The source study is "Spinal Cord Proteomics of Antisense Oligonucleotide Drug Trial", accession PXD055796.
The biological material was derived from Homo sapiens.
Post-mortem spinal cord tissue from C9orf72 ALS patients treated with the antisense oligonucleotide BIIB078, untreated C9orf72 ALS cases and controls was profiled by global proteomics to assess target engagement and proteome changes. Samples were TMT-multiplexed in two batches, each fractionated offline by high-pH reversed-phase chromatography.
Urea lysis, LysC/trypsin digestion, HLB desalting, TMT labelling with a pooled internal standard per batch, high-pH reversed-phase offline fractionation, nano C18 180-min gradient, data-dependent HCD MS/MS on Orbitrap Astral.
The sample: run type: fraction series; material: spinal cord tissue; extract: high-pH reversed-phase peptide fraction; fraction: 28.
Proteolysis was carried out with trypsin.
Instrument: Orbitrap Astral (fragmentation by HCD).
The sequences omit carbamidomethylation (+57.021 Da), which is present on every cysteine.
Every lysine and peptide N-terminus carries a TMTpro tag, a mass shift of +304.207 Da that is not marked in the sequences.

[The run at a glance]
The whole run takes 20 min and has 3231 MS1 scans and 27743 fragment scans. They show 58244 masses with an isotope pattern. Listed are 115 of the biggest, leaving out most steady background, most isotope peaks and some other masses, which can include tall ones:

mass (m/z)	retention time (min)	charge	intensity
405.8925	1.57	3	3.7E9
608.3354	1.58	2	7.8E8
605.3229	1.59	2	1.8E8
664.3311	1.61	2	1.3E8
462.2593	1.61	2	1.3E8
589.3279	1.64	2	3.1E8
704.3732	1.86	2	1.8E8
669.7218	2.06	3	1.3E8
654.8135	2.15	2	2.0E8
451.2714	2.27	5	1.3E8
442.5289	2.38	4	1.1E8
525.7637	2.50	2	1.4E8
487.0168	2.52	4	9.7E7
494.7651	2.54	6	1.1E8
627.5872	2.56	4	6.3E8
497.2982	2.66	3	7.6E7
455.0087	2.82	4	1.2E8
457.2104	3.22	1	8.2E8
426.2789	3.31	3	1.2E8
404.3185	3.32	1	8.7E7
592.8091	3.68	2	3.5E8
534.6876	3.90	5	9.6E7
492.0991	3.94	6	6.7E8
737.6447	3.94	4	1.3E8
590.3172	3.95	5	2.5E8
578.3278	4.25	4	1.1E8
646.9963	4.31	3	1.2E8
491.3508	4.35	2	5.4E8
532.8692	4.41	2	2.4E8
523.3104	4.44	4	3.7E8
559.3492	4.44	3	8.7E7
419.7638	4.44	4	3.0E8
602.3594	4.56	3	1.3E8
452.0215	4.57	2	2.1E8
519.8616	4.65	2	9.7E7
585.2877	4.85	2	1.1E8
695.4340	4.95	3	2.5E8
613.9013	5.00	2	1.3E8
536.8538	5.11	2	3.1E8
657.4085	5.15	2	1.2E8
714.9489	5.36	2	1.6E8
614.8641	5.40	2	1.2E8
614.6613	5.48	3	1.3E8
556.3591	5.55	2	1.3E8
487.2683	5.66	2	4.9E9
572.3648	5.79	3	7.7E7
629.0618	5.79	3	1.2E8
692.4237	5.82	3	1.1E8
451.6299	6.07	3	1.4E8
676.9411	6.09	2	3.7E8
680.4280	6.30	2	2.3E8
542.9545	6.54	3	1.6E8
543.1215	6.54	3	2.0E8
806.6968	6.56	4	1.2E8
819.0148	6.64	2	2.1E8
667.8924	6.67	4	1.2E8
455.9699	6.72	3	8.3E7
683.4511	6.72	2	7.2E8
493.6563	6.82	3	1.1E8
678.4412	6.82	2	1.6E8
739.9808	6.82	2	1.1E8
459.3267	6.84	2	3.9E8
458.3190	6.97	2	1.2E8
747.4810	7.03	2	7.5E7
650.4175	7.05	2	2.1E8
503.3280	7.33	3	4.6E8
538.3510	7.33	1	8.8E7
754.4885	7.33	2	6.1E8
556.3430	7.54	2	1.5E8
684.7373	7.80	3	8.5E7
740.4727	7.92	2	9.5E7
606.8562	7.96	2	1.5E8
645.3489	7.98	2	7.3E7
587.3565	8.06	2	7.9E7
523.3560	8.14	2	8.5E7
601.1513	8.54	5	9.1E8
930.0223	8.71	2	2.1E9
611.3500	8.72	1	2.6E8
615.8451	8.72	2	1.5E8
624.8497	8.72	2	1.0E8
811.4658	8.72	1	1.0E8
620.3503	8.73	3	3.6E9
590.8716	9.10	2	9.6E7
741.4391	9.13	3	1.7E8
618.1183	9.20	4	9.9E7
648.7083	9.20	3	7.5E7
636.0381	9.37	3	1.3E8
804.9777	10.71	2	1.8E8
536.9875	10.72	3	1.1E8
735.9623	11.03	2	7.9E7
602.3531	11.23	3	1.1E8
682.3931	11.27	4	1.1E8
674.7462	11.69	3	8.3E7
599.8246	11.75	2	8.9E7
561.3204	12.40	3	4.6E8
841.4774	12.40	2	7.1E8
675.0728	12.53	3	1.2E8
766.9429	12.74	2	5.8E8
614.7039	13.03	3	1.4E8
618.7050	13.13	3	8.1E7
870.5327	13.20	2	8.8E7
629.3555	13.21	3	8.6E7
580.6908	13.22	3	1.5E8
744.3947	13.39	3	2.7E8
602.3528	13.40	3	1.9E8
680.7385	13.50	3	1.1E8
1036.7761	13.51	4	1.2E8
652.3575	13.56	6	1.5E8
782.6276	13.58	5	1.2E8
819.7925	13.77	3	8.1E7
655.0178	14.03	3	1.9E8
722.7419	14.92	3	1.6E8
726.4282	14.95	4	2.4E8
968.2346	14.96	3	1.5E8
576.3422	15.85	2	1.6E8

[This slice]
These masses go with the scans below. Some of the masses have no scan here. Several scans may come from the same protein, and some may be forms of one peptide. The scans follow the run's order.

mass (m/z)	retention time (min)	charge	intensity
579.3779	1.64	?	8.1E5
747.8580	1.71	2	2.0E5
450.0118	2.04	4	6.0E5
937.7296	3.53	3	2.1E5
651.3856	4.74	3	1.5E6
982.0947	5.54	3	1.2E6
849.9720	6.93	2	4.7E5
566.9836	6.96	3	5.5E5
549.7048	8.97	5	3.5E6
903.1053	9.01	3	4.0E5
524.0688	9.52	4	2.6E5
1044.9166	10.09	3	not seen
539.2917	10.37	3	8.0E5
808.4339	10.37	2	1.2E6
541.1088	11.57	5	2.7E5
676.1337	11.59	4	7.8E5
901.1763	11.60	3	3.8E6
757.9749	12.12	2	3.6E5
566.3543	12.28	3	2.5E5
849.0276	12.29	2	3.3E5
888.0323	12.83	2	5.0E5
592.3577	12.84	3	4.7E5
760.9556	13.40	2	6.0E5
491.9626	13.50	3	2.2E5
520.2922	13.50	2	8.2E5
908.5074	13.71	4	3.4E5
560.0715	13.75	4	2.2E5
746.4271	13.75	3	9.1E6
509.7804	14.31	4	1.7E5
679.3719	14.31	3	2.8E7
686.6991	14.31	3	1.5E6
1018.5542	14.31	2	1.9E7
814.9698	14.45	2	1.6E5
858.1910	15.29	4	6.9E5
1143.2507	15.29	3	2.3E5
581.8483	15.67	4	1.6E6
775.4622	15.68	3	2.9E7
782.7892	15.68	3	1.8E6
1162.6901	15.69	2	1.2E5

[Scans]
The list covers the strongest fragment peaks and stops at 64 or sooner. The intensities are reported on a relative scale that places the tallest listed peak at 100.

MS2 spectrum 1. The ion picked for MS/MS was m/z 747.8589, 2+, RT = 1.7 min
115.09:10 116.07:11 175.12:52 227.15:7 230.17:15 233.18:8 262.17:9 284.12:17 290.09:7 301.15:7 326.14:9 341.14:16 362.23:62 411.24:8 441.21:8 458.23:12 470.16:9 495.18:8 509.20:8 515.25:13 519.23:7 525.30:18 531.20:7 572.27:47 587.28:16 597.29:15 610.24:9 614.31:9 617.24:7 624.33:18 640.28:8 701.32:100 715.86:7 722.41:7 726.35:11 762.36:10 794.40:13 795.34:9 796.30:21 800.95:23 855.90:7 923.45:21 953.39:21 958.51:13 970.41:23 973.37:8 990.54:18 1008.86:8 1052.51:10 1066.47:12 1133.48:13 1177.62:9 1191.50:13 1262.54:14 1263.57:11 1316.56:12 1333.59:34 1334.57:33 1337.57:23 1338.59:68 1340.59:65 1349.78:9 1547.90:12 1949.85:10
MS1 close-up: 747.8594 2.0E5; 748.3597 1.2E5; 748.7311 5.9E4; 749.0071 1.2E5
Annotated peaks: 175.12 = y1+ +R, 458.23 = y4+ +PGE, 515.25 = y5+ +G, 572.27 = y6+ +G, 701.32 = y7+ +E, 970.41 = y10+ +PGD, 1133.48 = y11+ +Y, 362.23 = b1+ +G, 525.30 = b2+ +Y, 794.40 = b5+ +PGD, 923.45 = b6+ +E, 441.21 = y4-NH3+, 953.39 = y10-NH3+, 284.12 = int(PGE), 341.14 = int(EGGP)
First choice: GYPGDEGGPGER 0.99
Source protein: Collagen alpha-3(VI) chain (COL6A3, P12111)

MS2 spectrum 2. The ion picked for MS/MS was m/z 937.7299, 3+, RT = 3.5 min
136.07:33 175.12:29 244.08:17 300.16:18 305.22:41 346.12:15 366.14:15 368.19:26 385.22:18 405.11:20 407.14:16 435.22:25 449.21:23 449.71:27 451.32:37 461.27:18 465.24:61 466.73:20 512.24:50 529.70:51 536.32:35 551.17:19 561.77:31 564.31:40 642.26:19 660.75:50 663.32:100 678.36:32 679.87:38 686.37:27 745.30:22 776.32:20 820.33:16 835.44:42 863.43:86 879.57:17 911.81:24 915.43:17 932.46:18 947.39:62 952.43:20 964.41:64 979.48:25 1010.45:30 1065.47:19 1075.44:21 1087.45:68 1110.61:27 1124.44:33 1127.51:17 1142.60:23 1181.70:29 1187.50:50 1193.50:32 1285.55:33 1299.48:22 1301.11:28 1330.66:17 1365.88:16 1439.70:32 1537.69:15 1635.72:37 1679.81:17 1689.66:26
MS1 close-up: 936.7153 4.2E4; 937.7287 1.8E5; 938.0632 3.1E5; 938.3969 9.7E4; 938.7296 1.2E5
Annotated peaks: 175.12 = y1+ +R, 663.32 = y5+, 964.41 = y8+ +GED, 1065.47 = y9+ +T, 1285.55 = y11+ +GY, 1689.66 = y14+ +CDE, 1124.44 = y19++, 465.24 = b1+ +C, 564.31 = b2+ +V, 678.36 = b3+ +N, 863.43 = b5+ +GQ, 947.39 = y8-NH3+, 536.32 = a2+, 835.44 = a5+, 346.12 = int(GQC), 405.11 = int(CDE), 136.07 = immonium Y, 305.22 = cleaved tag
First choice: CVNGQCVCDEGYTGEDCSQLR 0.99
Source protein: Tenascin (TNC, P24821)

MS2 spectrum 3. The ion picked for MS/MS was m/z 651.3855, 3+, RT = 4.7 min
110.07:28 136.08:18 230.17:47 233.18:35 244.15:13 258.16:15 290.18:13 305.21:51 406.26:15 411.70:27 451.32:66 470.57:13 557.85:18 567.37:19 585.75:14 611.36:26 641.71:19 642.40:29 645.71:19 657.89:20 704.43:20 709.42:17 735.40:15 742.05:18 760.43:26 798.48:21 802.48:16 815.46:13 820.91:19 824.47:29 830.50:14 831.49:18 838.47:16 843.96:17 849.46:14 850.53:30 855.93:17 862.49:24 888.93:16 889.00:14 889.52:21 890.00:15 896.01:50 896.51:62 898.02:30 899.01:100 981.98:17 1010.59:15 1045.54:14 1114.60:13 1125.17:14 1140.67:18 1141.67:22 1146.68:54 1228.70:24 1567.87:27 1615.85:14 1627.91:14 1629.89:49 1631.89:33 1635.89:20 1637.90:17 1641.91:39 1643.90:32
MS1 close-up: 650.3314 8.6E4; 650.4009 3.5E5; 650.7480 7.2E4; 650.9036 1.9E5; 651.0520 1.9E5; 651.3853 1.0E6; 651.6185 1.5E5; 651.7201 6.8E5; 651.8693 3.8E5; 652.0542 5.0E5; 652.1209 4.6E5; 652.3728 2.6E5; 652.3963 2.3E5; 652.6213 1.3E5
Annotated peaks: 451.32 = y1+ +K, 611.36 = y2+ +C, 838.47 = y4+ +NL, 1114.60 = y6+ +FE, 406.26 = b1+ +T, 557.85 = b4++ +KFE, 1228.70 = b5+ +N, 645.71 = precursor-NH3+++, 305.21 = cleaved tag
First choice: TKFENLCK 0.90
Source protein: Heat shock protein HSP 90-alpha (HSP90AA1, P07900) (or a close relative)

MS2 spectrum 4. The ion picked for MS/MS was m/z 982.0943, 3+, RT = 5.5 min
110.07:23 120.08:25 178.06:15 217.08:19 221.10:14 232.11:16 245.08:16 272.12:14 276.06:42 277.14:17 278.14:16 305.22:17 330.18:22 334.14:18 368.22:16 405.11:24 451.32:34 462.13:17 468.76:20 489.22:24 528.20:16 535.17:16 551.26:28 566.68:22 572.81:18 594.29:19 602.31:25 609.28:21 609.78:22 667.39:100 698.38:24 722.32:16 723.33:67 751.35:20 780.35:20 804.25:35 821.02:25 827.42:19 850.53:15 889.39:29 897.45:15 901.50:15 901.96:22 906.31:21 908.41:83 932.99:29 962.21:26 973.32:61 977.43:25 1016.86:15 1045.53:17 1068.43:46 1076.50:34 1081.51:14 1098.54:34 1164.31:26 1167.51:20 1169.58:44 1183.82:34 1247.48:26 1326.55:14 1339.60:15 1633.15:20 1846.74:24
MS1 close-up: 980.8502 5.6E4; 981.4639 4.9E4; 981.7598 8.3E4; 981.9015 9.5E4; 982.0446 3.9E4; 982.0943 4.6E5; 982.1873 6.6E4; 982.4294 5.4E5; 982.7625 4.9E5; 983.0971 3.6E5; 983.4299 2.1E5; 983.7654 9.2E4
Annotated peaks: 451.32 = y1+ +K, 667.39 = y3+ +SE, 827.42 = y4+ +C, 1098.54 = y7+ +GVD, 1169.58 = y8+ +A, 889.39 = y13++, 594.29 = b2+ +CE, 723.33 = b3+ +E, 780.35 = b4+ +G, 908.41 = b5+ +Q, 1068.43 = b6+ +C, 1167.51 = b7+ +V, 1846.74 = b13+, 1081.51 = y7-NH3+, 272.12 = int(GVD), 334.14 = int(EGF), 405.11 = int(CDE), 120.08 = immonium F, 305.22 = cleaved tag
First choice: CEEGQCVCDEGFAGVDCSEK 0.99
Source protein: Tenascin (TNC, P24821)

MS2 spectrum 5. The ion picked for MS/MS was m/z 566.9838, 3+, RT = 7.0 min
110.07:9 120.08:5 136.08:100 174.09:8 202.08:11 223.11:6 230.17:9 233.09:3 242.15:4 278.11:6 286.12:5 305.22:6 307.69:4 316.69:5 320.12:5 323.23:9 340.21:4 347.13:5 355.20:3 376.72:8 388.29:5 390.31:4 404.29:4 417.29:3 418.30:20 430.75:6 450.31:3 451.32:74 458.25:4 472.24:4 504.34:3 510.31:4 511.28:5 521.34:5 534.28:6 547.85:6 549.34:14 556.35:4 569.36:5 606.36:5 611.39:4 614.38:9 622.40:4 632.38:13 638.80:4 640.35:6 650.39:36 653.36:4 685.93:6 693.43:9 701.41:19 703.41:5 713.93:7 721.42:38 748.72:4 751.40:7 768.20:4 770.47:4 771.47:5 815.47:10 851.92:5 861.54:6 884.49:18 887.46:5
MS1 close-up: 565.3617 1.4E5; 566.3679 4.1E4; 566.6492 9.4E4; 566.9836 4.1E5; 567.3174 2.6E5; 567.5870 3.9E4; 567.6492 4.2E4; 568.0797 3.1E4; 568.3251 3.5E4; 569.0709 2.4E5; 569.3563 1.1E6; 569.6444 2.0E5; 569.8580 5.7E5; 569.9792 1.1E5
Annotated peaks: 451.32 = y1+ +K, 614.38 = y2+ +Y, 307.69 = y2++, 701.41 = y3+ +S, 815.47 = y4+ +N, 418.30 = b1+ +L, 549.34 = b2+ +M, 650.39 = b3+ +T, 721.42 = b4+ +A, 884.49 = b5+ +Y, 632.38 = b3-H2O+, 703.41 = b4-H2O+, 390.31 = a1+, 521.34 = a2+, 622.40 = a3+, 693.43 = a4+, 174.09 = int(NS-CO), 202.08 = int(NS), 278.11 = int(YN), 136.08 = immonium Y
First choice: LMTAYNSYK 0.99
Source protein: Protein sel-1 homolog 1 (SEL1L, Q9UBV2)

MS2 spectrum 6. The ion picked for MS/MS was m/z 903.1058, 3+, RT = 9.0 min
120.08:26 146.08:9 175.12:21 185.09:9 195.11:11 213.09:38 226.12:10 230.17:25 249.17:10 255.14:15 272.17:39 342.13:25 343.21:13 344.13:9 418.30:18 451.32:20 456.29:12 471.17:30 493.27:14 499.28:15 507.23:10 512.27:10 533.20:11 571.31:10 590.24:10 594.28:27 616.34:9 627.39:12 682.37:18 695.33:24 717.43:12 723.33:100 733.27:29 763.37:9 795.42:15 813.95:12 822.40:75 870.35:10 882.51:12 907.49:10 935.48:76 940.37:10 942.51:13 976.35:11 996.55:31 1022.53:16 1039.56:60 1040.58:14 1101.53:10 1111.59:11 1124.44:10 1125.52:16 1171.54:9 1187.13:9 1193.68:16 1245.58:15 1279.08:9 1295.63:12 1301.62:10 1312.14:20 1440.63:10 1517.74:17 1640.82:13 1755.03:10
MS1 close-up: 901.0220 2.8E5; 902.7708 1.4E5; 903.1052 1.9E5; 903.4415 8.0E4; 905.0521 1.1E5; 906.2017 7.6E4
Annotated peaks: 175.12 = y1+ +R, 272.17 = y2+ +P, 343.21 = y3+ +A, 456.29 = y4+ +L, 942.51 = y8+, 1039.56 = y9+ +P, 594.28 = b2+ +CE, 723.33 = b3+ +E, 822.40 = b4+ +V, 935.48 = b5+ +I, 255.14 = y2-NH3+, 1022.53 = y9-NH3+, 695.33 = a3+, 907.49 = a5+, 185.09 = int(PD-CO), 213.09 = int(PD), 342.13 = int(PDE), 471.17 = int(PDEE), 733.27 = int(PDEEFD), 120.08 = immonium F
First choice: CEEVIPDEEFDPQ(deam)NSRLAPR picked at isotope +1 0.60; or CEEVIPDEEFDPQN(deam)SRLAPR picked at isotope +1 0.30
Source protein: Latent-transforming growth factor beta-binding protein 2 (LTBP2, Q14767)

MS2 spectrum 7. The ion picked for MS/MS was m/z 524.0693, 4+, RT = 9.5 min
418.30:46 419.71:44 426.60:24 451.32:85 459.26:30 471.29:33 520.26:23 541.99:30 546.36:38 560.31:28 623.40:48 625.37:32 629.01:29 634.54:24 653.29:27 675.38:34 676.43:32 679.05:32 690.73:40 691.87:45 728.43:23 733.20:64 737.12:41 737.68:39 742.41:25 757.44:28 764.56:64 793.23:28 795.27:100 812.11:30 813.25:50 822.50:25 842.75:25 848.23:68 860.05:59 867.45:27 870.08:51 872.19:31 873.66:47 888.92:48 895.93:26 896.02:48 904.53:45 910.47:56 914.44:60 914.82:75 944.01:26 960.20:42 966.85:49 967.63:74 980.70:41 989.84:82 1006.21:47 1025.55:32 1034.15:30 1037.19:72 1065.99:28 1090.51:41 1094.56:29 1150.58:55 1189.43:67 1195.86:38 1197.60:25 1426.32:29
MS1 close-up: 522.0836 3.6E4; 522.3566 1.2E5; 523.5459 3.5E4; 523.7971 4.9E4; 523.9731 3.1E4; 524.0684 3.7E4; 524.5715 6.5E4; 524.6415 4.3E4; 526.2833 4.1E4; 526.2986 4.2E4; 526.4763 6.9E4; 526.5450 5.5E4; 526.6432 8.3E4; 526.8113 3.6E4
Annotated peaks: 451.32 = y1+ +K, 623.40 = y3+ +TA, 822.50 = y5+ +QA, 418.30 = b1+ +I, 546.36 = b2+ +Q, 676.43 = y4-H2O+
First choice: IQQLTALGAAQATAK 0.90
Source protein: Prefoldin subunit 5 (PFDN5, Q99471)

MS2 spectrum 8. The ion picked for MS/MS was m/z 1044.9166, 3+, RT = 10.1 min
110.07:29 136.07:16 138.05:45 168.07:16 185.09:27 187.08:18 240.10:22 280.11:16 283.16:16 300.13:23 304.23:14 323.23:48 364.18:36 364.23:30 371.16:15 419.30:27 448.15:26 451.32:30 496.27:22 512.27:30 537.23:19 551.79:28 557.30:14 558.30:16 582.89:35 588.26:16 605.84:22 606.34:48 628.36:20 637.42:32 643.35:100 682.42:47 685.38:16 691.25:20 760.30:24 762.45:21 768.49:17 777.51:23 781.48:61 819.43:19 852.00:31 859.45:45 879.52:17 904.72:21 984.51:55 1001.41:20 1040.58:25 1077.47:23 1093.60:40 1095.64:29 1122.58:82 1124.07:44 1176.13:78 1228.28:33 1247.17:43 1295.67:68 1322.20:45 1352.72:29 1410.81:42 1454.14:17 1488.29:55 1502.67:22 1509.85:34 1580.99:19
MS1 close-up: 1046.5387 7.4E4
Annotated peaks: 1095.64 = y7+, 605.84 = y8++ +D, 1410.81 = y10+ +TV, 1509.85 = y11+ +V, 1176.13 = y20++, 682.42 = b3+ +ITY, 781.48 = b4+ +V, 136.07 = immonium Y, 606.34 = y8++ isotope
First choice: ITYVPITGGTPSMVTVDGTKTQTR picked at isotope +1 0.75
Source protein: Tenascin (TNC, P24821), if the peptide is right

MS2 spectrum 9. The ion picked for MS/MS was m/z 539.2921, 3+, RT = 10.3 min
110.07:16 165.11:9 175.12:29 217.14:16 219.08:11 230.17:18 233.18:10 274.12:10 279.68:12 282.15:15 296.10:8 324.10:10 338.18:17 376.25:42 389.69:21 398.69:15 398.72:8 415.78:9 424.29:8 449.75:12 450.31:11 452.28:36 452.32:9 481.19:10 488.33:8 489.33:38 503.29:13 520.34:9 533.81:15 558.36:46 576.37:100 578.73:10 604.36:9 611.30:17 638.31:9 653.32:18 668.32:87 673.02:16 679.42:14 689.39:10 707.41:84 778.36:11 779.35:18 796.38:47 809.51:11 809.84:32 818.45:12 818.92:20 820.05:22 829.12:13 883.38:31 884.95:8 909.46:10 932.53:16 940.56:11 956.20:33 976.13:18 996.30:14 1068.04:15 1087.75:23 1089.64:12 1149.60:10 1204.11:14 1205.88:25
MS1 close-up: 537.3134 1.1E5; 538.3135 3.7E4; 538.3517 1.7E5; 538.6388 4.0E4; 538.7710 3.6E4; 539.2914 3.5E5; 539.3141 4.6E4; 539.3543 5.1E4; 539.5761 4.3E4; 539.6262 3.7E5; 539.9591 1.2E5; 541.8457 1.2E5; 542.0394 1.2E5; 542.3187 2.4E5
Annotated peaks: 175.12 = y1+ +R, 338.18 = y2+ +Y, 611.30 = y4+ +LC, 668.32 = y5+ +G, 796.38 = y6+ +Q, 398.69 = y6++, 909.46 = y7+ +L, 376.25 = b1+ +A, 489.33 = b2+ +I, 576.37 = b3+ +S, 707.41 = b4+ +M, 481.19 = y3-NH3+, 779.35 = y6-NH3+, 558.36 = b3-H2O+, 689.39 = b4-H2O+, 679.42 = a4+, 219.08 = int(SM), 274.12 = int(LC), 296.10 = int(CY-CO), 324.10 = int(CY)
First choice: AISMLQGLCYR 0.99
Source protein: Latent-transforming growth factor beta-binding protein 2 (LTBP2, Q14767)

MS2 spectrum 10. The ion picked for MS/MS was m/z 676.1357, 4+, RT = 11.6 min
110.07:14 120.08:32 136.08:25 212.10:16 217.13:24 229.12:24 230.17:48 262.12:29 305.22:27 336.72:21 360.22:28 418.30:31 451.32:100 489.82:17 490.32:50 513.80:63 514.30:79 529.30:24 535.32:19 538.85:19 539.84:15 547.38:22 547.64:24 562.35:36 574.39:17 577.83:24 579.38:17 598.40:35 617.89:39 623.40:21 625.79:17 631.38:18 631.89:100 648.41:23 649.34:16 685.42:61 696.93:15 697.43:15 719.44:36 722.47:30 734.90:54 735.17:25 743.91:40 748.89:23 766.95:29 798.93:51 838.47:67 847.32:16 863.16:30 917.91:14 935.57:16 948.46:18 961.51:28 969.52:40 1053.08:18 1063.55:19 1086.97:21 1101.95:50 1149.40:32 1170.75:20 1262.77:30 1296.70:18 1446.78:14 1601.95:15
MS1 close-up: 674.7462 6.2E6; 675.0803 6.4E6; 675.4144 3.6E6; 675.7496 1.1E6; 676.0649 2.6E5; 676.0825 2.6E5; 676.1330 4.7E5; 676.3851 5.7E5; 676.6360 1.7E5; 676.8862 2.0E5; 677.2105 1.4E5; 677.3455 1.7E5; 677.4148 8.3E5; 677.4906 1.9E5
Annotated peaks: 451.32 = y1+ +K, 598.40 = y2+ +F, 685.42 = y3+ +S, 513.80 = y6++ +PPF, 418.30 = b1+ +L, 490.32 = b3++ +KE, 538.85 = b4++ +P, 1262.77 = b5+ +W, 631.89 = b5++, 838.47 = b9++, 120.08 = immonium F, 514.30 = y6++ isotope
First choice: LKEPWPNSDPPFSFK 0.99
Source protein: Integrin beta-4 (ITGB4, P16144)

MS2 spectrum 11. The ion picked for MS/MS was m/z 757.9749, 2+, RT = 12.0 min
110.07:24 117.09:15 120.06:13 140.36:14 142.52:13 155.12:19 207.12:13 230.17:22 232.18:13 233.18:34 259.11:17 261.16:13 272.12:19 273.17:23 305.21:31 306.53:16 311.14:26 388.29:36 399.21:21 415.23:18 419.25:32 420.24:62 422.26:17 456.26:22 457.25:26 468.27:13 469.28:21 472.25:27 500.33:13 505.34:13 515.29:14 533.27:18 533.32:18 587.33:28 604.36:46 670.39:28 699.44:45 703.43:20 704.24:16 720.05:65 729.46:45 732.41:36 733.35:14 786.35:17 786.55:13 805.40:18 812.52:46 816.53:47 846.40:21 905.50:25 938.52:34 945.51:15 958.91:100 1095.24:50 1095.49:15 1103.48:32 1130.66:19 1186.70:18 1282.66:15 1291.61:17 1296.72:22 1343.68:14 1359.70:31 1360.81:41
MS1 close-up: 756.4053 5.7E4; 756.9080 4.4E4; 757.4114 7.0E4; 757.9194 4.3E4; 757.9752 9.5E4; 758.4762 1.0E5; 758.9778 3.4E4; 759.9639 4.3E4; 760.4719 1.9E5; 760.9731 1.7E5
Annotated peaks: 699.44 = y3+ +FTK, 812.52 = y4+ +L, 420.24 = b1+ +D, 533.32 = b2+ +I, 604.36 = b3+ +A, 703.43 = b4+ +V, 816.53 = b5+ +L, 305.21 = cleaved tag
First choice: DIAVLFTK 0.98
Source protein: Schlafen family member 5 (SLFN5, Q08AF3)

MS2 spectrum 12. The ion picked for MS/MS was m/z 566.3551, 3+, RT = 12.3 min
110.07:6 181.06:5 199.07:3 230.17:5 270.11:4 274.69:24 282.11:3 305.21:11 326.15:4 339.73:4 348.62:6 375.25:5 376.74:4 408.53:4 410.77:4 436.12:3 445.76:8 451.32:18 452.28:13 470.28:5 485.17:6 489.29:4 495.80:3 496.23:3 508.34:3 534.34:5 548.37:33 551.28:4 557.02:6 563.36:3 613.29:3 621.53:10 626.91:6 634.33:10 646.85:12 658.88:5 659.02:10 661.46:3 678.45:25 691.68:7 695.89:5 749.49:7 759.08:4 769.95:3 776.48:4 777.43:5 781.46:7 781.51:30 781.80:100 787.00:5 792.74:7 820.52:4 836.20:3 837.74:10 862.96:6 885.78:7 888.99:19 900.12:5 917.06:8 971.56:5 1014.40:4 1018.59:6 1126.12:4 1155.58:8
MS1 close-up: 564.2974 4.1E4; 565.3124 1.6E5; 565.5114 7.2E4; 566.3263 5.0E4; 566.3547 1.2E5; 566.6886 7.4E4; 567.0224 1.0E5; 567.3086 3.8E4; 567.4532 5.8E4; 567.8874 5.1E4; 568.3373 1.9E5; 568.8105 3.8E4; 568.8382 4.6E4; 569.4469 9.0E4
Annotated peaks: 451.32 = y1+ +K, 548.37 = y2+ +P, 274.69 = y2++, 661.46 = y3+ +L, 452.28 = b1+ +F, 678.45 = b3+ +IL, 749.49 = b4+ +A, 820.52 = b5+ +A, 1018.59 = b7-H2O+, 305.21 = cleaved tag
First choice: FILAAESLPK 0.99
Source protein: Collagen alpha-3(VI) chain (COL6A3, P12111)

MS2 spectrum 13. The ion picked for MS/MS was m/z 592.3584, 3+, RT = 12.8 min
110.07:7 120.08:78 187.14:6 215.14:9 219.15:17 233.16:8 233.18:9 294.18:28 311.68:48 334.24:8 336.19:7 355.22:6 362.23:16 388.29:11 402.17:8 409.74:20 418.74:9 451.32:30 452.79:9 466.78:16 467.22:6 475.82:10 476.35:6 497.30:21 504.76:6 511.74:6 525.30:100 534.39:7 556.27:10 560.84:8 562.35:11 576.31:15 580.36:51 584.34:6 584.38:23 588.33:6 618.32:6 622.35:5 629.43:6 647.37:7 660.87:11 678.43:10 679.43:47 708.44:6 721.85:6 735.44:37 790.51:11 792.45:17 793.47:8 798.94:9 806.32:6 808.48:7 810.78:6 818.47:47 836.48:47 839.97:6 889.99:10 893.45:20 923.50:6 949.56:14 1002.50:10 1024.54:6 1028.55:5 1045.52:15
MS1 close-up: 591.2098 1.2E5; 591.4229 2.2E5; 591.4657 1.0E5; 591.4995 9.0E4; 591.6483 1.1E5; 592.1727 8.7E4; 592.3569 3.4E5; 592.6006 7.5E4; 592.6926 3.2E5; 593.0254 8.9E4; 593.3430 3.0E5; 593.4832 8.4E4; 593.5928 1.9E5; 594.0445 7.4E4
Annotated peaks: 451.32 = y1+ +K, 580.36 = y2+ +E, 679.43 = y3+ +V, 362.23 = b1+ +G, 525.30 = b2+ +Y, 622.35 = b3+ +P, 735.44 = b4+ +I, 836.48 = b5+ +T, 949.56 = b6+ +L, 562.35 = y2-H2O+, 808.48 = y4-H2O+, 818.47 = b5-H2O+, 334.24 = a1+, 497.30 = a2+, 187.14 = int(IT-CO), 215.14 = int(IT), 120.08 = immonium F
First choice: GYPITLFVEK 0.99
Source protein: Heat shock protein HSP 90-alpha (HSP90AA1, P07900) (or a close relative)

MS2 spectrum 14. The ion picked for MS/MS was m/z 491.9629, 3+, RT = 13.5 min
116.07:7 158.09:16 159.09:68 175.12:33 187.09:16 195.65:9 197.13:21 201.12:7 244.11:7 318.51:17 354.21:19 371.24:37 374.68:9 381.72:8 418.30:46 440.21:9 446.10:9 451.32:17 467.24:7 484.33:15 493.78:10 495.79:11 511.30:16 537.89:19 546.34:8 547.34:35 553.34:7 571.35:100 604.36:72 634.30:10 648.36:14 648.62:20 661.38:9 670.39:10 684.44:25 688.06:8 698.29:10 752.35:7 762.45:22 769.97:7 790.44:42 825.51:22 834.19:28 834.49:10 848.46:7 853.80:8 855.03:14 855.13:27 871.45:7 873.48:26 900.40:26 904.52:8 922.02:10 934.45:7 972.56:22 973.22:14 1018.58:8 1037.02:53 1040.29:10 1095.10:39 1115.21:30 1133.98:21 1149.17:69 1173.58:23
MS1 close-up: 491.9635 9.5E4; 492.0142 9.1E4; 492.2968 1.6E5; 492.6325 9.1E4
Annotated peaks: 175.12 = y1+ +R, 371.24 = y3+ +PV, 484.33 = y4+ +L, 571.35 = y5+ +S, 684.44 = y6+ +L, 418.30 = b1+ +L, 547.34 = b2+ +E, 604.36 = b3+ +G, 790.44 = b4+ +W, 158.09 = y1-NH3+, 354.21 = y3-NH3+, 553.34 = y5-H2O+, 762.45 = a4+, 197.13 = int(PV), 201.12 = int(LS), 159.09 = immonium W
First choice: LEGWLSLPVR 0.99
Source protein: Rho-associated protein kinase 2 (ROCK2, O75116)

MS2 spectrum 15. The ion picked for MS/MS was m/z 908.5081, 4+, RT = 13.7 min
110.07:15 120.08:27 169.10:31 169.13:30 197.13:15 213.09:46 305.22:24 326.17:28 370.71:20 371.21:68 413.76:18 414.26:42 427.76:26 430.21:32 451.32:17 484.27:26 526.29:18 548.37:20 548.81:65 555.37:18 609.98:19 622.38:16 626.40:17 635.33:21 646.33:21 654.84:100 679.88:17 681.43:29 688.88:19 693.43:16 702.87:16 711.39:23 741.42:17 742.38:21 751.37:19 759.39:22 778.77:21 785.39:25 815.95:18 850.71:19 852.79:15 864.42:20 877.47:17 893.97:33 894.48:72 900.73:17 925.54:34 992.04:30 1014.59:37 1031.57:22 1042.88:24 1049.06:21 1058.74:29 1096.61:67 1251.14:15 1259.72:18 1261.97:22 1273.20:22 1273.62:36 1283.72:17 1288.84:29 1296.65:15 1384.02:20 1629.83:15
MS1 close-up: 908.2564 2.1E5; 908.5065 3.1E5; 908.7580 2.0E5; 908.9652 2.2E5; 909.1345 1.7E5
Annotated peaks: 451.32 = y1+ +K, 622.38 = y3+ +GN, 693.43 = y4+ +A, 1031.57 = y8+, 893.97 = y15++, 992.04 = y17++ +PV, 626.40 = b3+ +HIA, 741.42 = b4+ +D, 371.21 = b4++, 427.76 = b5++ +L, 925.54 = b6+ +A, 1096.61 = b8+ +GN, 548.81 = b8++, 654.84 = b10++ +PD, 711.39 = b11++ +L, 646.33 = b10-NH3++, 702.87 = b11-NH3++, 815.95 = b13-NH3++, 326.17 = int(PDL), 430.21 = int(PAFN), 110.07 = immonium H, 120.08 = immonium F, 894.48 = y15++ isotope
First choice: HIADLAGNPDLILPVPAFNVINGGSHAGNK picked at isotope +1 0.90
Source protein: Beta-enolase (ENO3, P13929)

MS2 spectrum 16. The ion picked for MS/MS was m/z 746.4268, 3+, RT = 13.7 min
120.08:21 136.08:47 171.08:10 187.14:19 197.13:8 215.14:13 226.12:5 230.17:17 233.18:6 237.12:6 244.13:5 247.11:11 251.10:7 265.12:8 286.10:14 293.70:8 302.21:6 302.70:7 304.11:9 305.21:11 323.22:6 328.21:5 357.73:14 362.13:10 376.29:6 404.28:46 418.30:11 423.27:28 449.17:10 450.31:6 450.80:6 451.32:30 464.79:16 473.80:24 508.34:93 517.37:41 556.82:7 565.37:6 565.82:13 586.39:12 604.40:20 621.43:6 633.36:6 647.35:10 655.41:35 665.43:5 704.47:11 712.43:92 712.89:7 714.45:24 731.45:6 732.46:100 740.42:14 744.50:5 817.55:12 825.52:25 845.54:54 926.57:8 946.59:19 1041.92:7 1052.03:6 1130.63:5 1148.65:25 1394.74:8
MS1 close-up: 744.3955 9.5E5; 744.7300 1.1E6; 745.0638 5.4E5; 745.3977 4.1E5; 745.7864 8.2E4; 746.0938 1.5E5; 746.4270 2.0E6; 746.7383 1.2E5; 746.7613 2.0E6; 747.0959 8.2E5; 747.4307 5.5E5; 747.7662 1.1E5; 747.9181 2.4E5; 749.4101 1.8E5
Annotated peaks: 451.32 = y1+ +K, 508.34 = y2+ +G, 655.41 = y3+ +F, 328.21 = y3++, 712.43 = y4+ +G, 825.52 = y5+ +I, 926.57 = y6+ +T, 404.28 = b1+ +V, 517.37 = b2+ +L, 604.40 = b3+ +S, 732.46 = b4+ +Q, 845.54 = b5+ +L, 946.59 = b6+ +T, 1148.65 = b8+ +SD, 586.39 = b3-H2O+, 714.45 = b4-H2O+, 1130.63 = b8-H2O+, 1394.74 = b10-H2O+, 376.29 = a1+, 704.47 = a4+, 817.55 = a5+, 740.42 = precursor-H2O+++, 187.14 = int(LT-CO), 197.13 = int(LT-H2O), 215.14 = int(LT), 237.12 = int(YT-CO), 247.11 = int(YT-H2O), 265.12 = int(YT), 286.10 = int(TSD-H2O), 304.11 = int(TSD), 120.08 = immonium F, 136.08 = immonium Y, 305.21 = cleaved tag
First choice: VLSQLTSDYTIGFGK 0.99
Source protein: Integrin beta-4 (ITGB4, P16144)

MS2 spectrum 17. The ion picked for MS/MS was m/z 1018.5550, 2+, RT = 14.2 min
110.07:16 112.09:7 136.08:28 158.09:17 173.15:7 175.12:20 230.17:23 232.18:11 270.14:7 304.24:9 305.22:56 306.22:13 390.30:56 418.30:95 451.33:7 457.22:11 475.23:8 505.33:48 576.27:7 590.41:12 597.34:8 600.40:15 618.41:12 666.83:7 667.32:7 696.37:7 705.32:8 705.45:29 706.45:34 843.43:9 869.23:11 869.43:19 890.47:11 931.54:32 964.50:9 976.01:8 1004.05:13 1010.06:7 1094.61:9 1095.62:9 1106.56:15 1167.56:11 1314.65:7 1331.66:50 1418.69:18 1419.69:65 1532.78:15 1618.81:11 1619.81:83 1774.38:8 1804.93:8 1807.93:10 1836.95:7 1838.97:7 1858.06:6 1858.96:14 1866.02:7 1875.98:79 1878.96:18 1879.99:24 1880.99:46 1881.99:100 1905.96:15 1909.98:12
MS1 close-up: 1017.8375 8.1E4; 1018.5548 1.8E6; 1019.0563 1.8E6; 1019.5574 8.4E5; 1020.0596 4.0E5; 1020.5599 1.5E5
Annotated peaks: 175.12 = y1+ +R, 696.37 = y6+, 843.43 = y7+ +F, 1331.66 = y11+, 1418.69 = y12+ +S, 1618.81 = y14+ +SL, 418.30 = b1+ +I, 505.33 = b2+ +S, 618.41 = b3+ +L, 705.45 = b4+ +S, 931.54 = b6+ +PE, 1094.61 = b7+ +Y, 158.09 = y1-NH3+, 1314.65 = y11-NH3+, 600.40 = b3-H2O+, 390.30 = a1+, 590.41 = a3+, 112.09 = immonium R-NH3, 136.08 = immonium Y, 305.22 = cleaved tag, 1095.62 = b7+ isotope
First choice: ISLSPEYVFSVSTFR 0.99
Source protein: Collagen alpha-3(VI) chain (COL6A3, P12111)

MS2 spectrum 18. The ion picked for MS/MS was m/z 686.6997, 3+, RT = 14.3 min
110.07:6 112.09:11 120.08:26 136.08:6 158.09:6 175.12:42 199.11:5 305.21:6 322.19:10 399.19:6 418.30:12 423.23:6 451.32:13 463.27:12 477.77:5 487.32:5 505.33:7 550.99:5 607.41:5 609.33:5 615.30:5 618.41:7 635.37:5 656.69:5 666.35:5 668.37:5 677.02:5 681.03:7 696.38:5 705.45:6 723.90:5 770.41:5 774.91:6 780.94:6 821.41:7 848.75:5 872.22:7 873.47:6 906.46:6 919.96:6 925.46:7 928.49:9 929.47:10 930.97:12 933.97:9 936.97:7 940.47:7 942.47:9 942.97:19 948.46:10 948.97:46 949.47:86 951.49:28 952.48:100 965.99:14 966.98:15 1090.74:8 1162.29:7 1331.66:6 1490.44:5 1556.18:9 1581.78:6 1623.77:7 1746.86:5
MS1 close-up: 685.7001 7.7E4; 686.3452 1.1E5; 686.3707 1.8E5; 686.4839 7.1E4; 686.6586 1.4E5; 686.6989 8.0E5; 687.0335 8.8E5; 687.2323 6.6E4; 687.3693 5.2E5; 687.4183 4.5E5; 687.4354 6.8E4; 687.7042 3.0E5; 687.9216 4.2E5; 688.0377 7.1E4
Against scan 17, the neutral mass is about 21.98 Da heavier. Shared peaks include scan 17's b1+, b2+, b3+, b4+, y1+ and y6+.
Annotated peaks: 175.12 = y1+ +R, 322.19 = y2+ +F, 423.23 = y3+ +T, 609.33 = y5+ +VS, 696.38 = y6+ +S, 418.30 = b1+ +I, 505.33 = b2+ +S, 618.41 = b3+ +L, 705.45 = b4+ +S, 158.09 = y1-NH3+, 925.46 = y8-NH3+, 1623.77 = y14-NH3+, 487.32 = b2-H2O+, 681.03 = precursor-NH3+++, 112.09 = immonium R-NH3, 120.08 = immonium F, 136.08 = immonium Y, 305.21 = cleaved tag
First choice: ISLSPEYVFSVSTFR with a sodium ion in place of a proton (+21.982 Da); the site is not settled 0.90
Source protein: Collagen alpha-3(VI) chain (COL6A3, P12111)

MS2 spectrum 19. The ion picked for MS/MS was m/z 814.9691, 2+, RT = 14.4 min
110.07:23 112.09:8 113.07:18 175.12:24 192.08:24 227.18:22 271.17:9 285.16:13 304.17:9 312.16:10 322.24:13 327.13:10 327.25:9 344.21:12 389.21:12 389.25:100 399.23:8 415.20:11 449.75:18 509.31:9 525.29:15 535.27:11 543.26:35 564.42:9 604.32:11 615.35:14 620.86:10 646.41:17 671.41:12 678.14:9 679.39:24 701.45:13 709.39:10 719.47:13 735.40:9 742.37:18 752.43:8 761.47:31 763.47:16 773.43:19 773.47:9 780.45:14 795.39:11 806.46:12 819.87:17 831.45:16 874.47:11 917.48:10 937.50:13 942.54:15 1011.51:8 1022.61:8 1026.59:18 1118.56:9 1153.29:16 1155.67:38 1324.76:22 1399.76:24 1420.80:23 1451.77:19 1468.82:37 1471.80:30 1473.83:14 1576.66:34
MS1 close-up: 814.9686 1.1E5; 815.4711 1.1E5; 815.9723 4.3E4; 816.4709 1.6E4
Annotated peaks: 175.12 = y1+ +R, 389.25 = y3+ +TL, 525.29 = b2+ +YG, 752.43 = b4+ +VQ, 271.17 = y2-NH3+, 735.40 = b4-NH3+, 806.46 = precursor-NH3++, 112.09 = immonium R-NH3
First choice: YGVQFLLDTLR 0.90
Source protein: Neurobeachin-like protein 1 (NBEAL1, Q6ZS30)

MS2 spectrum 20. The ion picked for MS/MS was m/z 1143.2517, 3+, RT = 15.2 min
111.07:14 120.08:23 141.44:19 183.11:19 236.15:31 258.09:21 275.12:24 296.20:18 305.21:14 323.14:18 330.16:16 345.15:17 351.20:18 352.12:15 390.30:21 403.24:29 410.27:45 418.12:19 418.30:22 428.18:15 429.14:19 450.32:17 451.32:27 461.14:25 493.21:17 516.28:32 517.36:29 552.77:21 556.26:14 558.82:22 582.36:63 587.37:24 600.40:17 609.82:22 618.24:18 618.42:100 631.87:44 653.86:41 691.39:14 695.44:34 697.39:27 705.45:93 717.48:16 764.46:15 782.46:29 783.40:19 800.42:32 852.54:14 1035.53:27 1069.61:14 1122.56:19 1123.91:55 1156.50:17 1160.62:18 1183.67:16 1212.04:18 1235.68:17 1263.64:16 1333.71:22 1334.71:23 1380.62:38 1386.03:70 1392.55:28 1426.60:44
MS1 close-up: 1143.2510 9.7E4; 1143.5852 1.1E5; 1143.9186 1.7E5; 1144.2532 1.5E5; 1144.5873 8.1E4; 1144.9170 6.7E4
Annotated peaks: 451.32 = y1+ +K, 582.36 = y2+ +M, 695.44 = y3+ +I, 418.30 = b1+ +L, 517.36 = b2+ +V, 618.42 = b3+ +T, 705.45 = b4+ +S, 1122.56 = b7+ +PCC, 1334.71 = b9+ +IV, 600.40 = b3-H2O+, 390.30 = a1+, 345.15 = int(GWT), 418.12 = int(PCC), 305.21 = cleaved tag
First choice: LVTSPCCIVTSTYGWTAN(deam)MERIMK 0.50; or LVTSPCCIVTSTYGWTANMERIMK picked at isotope +1 0.35
The 1 Da shift has two readings: isotope or deamidation.
Source protein: Heat shock protein HSP 90-alpha (HSP90AA1, P07900)

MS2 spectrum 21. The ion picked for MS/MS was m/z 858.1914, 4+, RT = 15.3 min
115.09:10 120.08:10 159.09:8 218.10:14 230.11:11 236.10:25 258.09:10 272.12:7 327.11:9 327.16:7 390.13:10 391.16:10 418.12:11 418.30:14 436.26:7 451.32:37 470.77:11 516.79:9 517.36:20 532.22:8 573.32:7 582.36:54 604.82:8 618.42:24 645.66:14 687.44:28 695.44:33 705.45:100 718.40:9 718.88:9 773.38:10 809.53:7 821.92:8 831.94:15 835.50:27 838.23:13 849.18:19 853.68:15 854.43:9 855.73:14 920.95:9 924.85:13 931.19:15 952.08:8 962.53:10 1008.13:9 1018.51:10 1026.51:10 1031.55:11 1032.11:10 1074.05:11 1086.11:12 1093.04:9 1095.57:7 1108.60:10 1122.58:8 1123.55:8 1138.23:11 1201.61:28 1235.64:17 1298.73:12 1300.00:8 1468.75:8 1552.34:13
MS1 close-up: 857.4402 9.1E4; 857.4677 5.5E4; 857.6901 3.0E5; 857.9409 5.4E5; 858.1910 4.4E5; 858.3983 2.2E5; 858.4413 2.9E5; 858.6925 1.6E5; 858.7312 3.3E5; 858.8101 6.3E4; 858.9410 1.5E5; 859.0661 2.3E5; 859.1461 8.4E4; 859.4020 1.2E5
Annotated peaks: 451.32 = y1+ +K, 582.36 = y2+ +M, 695.44 = y3+ +I, 418.30 = b1+ +L, 517.36 = b2+ +V, 618.42 = b3+ +T, 705.45 = b4+ +S, 962.53 = b6+ +PC, 1122.58 = b7+ +C, 1235.64 = b8+ +I, 604.82 = y7-H2O++, 687.44 = b4-H2O+, 418.12 = int(PCC), 159.09 = immonium W
First choice: LVTSPCCIVTSTYGWTAN(deam)MERIMK picked at isotope +2 0.80; or LVTSPCCIVTSTYGWTANMERIMK picked at isotope +3 0.10
The 1 Da shift has two readings: isotope or deamidation.
Source protein: Heat shock protein HSP 90-alpha (HSP90AA1, P07900)

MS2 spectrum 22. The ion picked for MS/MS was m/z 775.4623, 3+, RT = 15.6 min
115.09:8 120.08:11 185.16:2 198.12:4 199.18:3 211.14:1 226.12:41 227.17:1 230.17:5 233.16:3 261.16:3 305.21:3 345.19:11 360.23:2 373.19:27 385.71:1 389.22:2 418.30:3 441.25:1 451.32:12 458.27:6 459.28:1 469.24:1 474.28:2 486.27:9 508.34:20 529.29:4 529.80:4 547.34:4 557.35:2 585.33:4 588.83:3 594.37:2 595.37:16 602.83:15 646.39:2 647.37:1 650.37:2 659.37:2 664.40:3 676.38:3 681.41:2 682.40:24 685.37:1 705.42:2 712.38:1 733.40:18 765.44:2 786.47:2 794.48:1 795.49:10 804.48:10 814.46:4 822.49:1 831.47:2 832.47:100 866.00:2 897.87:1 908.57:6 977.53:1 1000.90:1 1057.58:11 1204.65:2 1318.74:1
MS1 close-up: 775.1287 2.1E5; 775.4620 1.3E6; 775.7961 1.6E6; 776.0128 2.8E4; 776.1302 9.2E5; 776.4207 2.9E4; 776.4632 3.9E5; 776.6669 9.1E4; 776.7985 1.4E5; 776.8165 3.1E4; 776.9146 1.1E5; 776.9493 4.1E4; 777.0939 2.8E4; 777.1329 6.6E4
Annotated peaks: 451.32 = y1+ +K, 508.34 = y2+ +G, 595.37 = y3+ +S, 682.40 = y4+ +S, 795.49 = y5+ +I, 908.57 = y6+ +L, 418.30 = b1+ +I, 547.34 = b2+ +E, 676.38 = b3+ +E, 733.40 = b4+ +G, 832.47 = b5+ +V, 1057.58 = b7+ +PQ, 1204.65 = b8+ +F, 664.40 = y4-H2O+, 814.46 = b5-H2O+, 804.48 = a5+, 198.12 = int(PQ-CO), 199.18 = int(LI-CO), 226.12 = int(PQ), 227.17 = int(LI), 233.16 = int(FL-CO), 261.16 = int(FL), 360.23 = int(FLV), 373.19 = int(PQF), 389.22 = int(QFL), 486.27 = int(PQFL), 585.33 = int(PQFLV), 120.08 = immonium F, 305.21 = cleaved tag
First choice: IEEGVPQFLVLISSGK 0.99
Source protein: Collagen alpha-3(VI) chain (COL6A3, P12111)

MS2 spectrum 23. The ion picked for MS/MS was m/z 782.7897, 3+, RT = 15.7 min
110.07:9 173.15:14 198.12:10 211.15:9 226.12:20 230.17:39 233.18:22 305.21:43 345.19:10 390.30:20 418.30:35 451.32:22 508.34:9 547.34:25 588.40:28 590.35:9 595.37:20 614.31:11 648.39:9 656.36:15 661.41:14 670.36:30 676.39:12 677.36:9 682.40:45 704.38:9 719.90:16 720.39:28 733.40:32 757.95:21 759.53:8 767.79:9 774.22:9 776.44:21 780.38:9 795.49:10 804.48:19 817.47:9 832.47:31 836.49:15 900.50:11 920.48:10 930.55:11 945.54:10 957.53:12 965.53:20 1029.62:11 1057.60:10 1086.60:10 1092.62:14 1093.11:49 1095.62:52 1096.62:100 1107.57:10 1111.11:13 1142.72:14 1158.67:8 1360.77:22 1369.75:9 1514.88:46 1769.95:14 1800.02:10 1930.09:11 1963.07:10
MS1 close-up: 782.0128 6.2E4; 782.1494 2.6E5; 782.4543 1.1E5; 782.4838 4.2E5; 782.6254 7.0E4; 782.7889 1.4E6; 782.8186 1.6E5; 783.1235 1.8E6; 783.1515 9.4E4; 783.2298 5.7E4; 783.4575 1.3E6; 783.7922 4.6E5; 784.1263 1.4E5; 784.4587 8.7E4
Annotated peaks: -
First choice: not identified

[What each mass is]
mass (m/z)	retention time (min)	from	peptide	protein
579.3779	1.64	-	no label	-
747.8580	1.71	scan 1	GYPGDEGGPGER	COL6A3
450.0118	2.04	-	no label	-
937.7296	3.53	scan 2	CVNGQCVCDEGYTGEDCSQLR	TNC
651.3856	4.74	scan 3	TKFENLCK	HSP90AA1 (or a close relative)
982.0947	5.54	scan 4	CEEGQCVCDEGFAGVDCSEK	TNC
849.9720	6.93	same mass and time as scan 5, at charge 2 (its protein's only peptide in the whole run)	LMTAYNSYK	SEL1L (rests on one peptide)
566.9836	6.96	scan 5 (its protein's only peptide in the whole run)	LMTAYNSYK	SEL1L (rests on one peptide)
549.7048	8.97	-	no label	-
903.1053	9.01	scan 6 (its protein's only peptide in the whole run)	CEEVIPDEEFDPQ(deam)NSRLAPR picked at isotope +1 (uncertain)	LTBP2 (rests on one peptide)
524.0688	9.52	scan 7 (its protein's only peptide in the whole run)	IQQLTALGAAQATAK	PFDN5 (rests on one peptide)
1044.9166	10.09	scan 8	ITYVPITGGTPSMVTVDGTKTQTR picked at isotope +1 (uncertain)	TNC, if the peptide is right
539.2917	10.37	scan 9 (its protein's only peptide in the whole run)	AISMLQGLCYR	LTBP2 (rests on one peptide)
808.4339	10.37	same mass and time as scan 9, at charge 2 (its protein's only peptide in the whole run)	AISMLQGLCYR	LTBP2 (rests on one peptide)
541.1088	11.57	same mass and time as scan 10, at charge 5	LKEPWPNSDPPFSFK	ITGB4
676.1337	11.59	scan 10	LKEPWPNSDPPFSFK	ITGB4
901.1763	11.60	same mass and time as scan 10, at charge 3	LKEPWPNSDPPFSFK	ITGB4
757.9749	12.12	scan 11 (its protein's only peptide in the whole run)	DIAVLFTK	SLFN5 (rests on one peptide)
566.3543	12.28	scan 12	FILAAESLPK	COL6A3
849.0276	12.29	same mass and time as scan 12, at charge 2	FILAAESLPK	COL6A3
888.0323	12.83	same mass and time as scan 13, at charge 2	GYPITLFVEK	HSP90AA1 (or a close relative)
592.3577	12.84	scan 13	GYPITLFVEK	HSP90AA1 (or a close relative)
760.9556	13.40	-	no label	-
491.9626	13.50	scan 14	LEGWLSLPVR	ROCK2
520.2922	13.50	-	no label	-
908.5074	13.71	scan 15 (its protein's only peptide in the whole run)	HIADLAGNPDLILPVPAFNVINGGSHAGNK picked at isotope +1	ENO3 (rests on one peptide)
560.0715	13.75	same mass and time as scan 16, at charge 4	VLSQLTSDYTIGFGK	ITGB4
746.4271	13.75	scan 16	VLSQLTSDYTIGFGK	ITGB4
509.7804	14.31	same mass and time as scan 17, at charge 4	ISLSPEYVFSVSTFR	COL6A3
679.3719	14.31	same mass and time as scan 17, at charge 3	ISLSPEYVFSVSTFR	COL6A3
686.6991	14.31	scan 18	ISLSPEYVFSVSTFR + a sodium ion in place of a proton (+21.982 Da) (site open)	COL6A3
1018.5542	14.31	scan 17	ISLSPEYVFSVSTFR	COL6A3
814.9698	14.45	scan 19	YGVQFLLDTLR	NBEAL1
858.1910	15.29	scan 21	LVTSPCCIVTSTYGWTAN(deam)MERIMK picked at isotope +2 (uncertain)	HSP90AA1
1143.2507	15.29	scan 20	LVTSPCCIVTSTYGWTAN(deam)MERIMK (uncertain)	HSP90AA1
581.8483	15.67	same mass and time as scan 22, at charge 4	IEEGVPQFLVLISSGK	COL6A3
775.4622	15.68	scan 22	IEEGVPQFLVLISSGK	COL6A3
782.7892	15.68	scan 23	no label	-
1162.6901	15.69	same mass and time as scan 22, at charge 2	IEEGVPQFLVLISSGK	COL6A3

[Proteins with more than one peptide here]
- Scans 1, 12, 17, 18 and 22: 4 peptides of Collagen alpha-3(VI) chain (COL6A3, P12111). These scans cover residues 992-1001, 1332-1347, 1381-1395 and 2062-2073 of its 3177 residues.
- Scans 2 and 4: 2 peptides of Tenascin (TNC, P24821). These scans cover residues 356-375 and 418-438 of its 2201 residues. Scan 8 may belong here too.
- Scans 3, 13, 20 and 21: 3 peptides of Heat shock protein HSP 90-alpha (HSP90AA1, P07900). These scans cover residues 215-224, 566-573 and 592-615 of its 732 residues. 2 of the peptides could also come from a close relative.
- Scans 6 and 9: 2 peptides of Latent-transforming growth factor beta-binding protein 2 (LTBP2, Q14767). These scans cover residues 218-237 and 666-676 of its 1821 residues.
- Scans 10 and 16: 2 peptides of Integrin beta-4 (ITGB4, P16144). These scans cover residues 159-173 and 190-204 of its 1822 residues.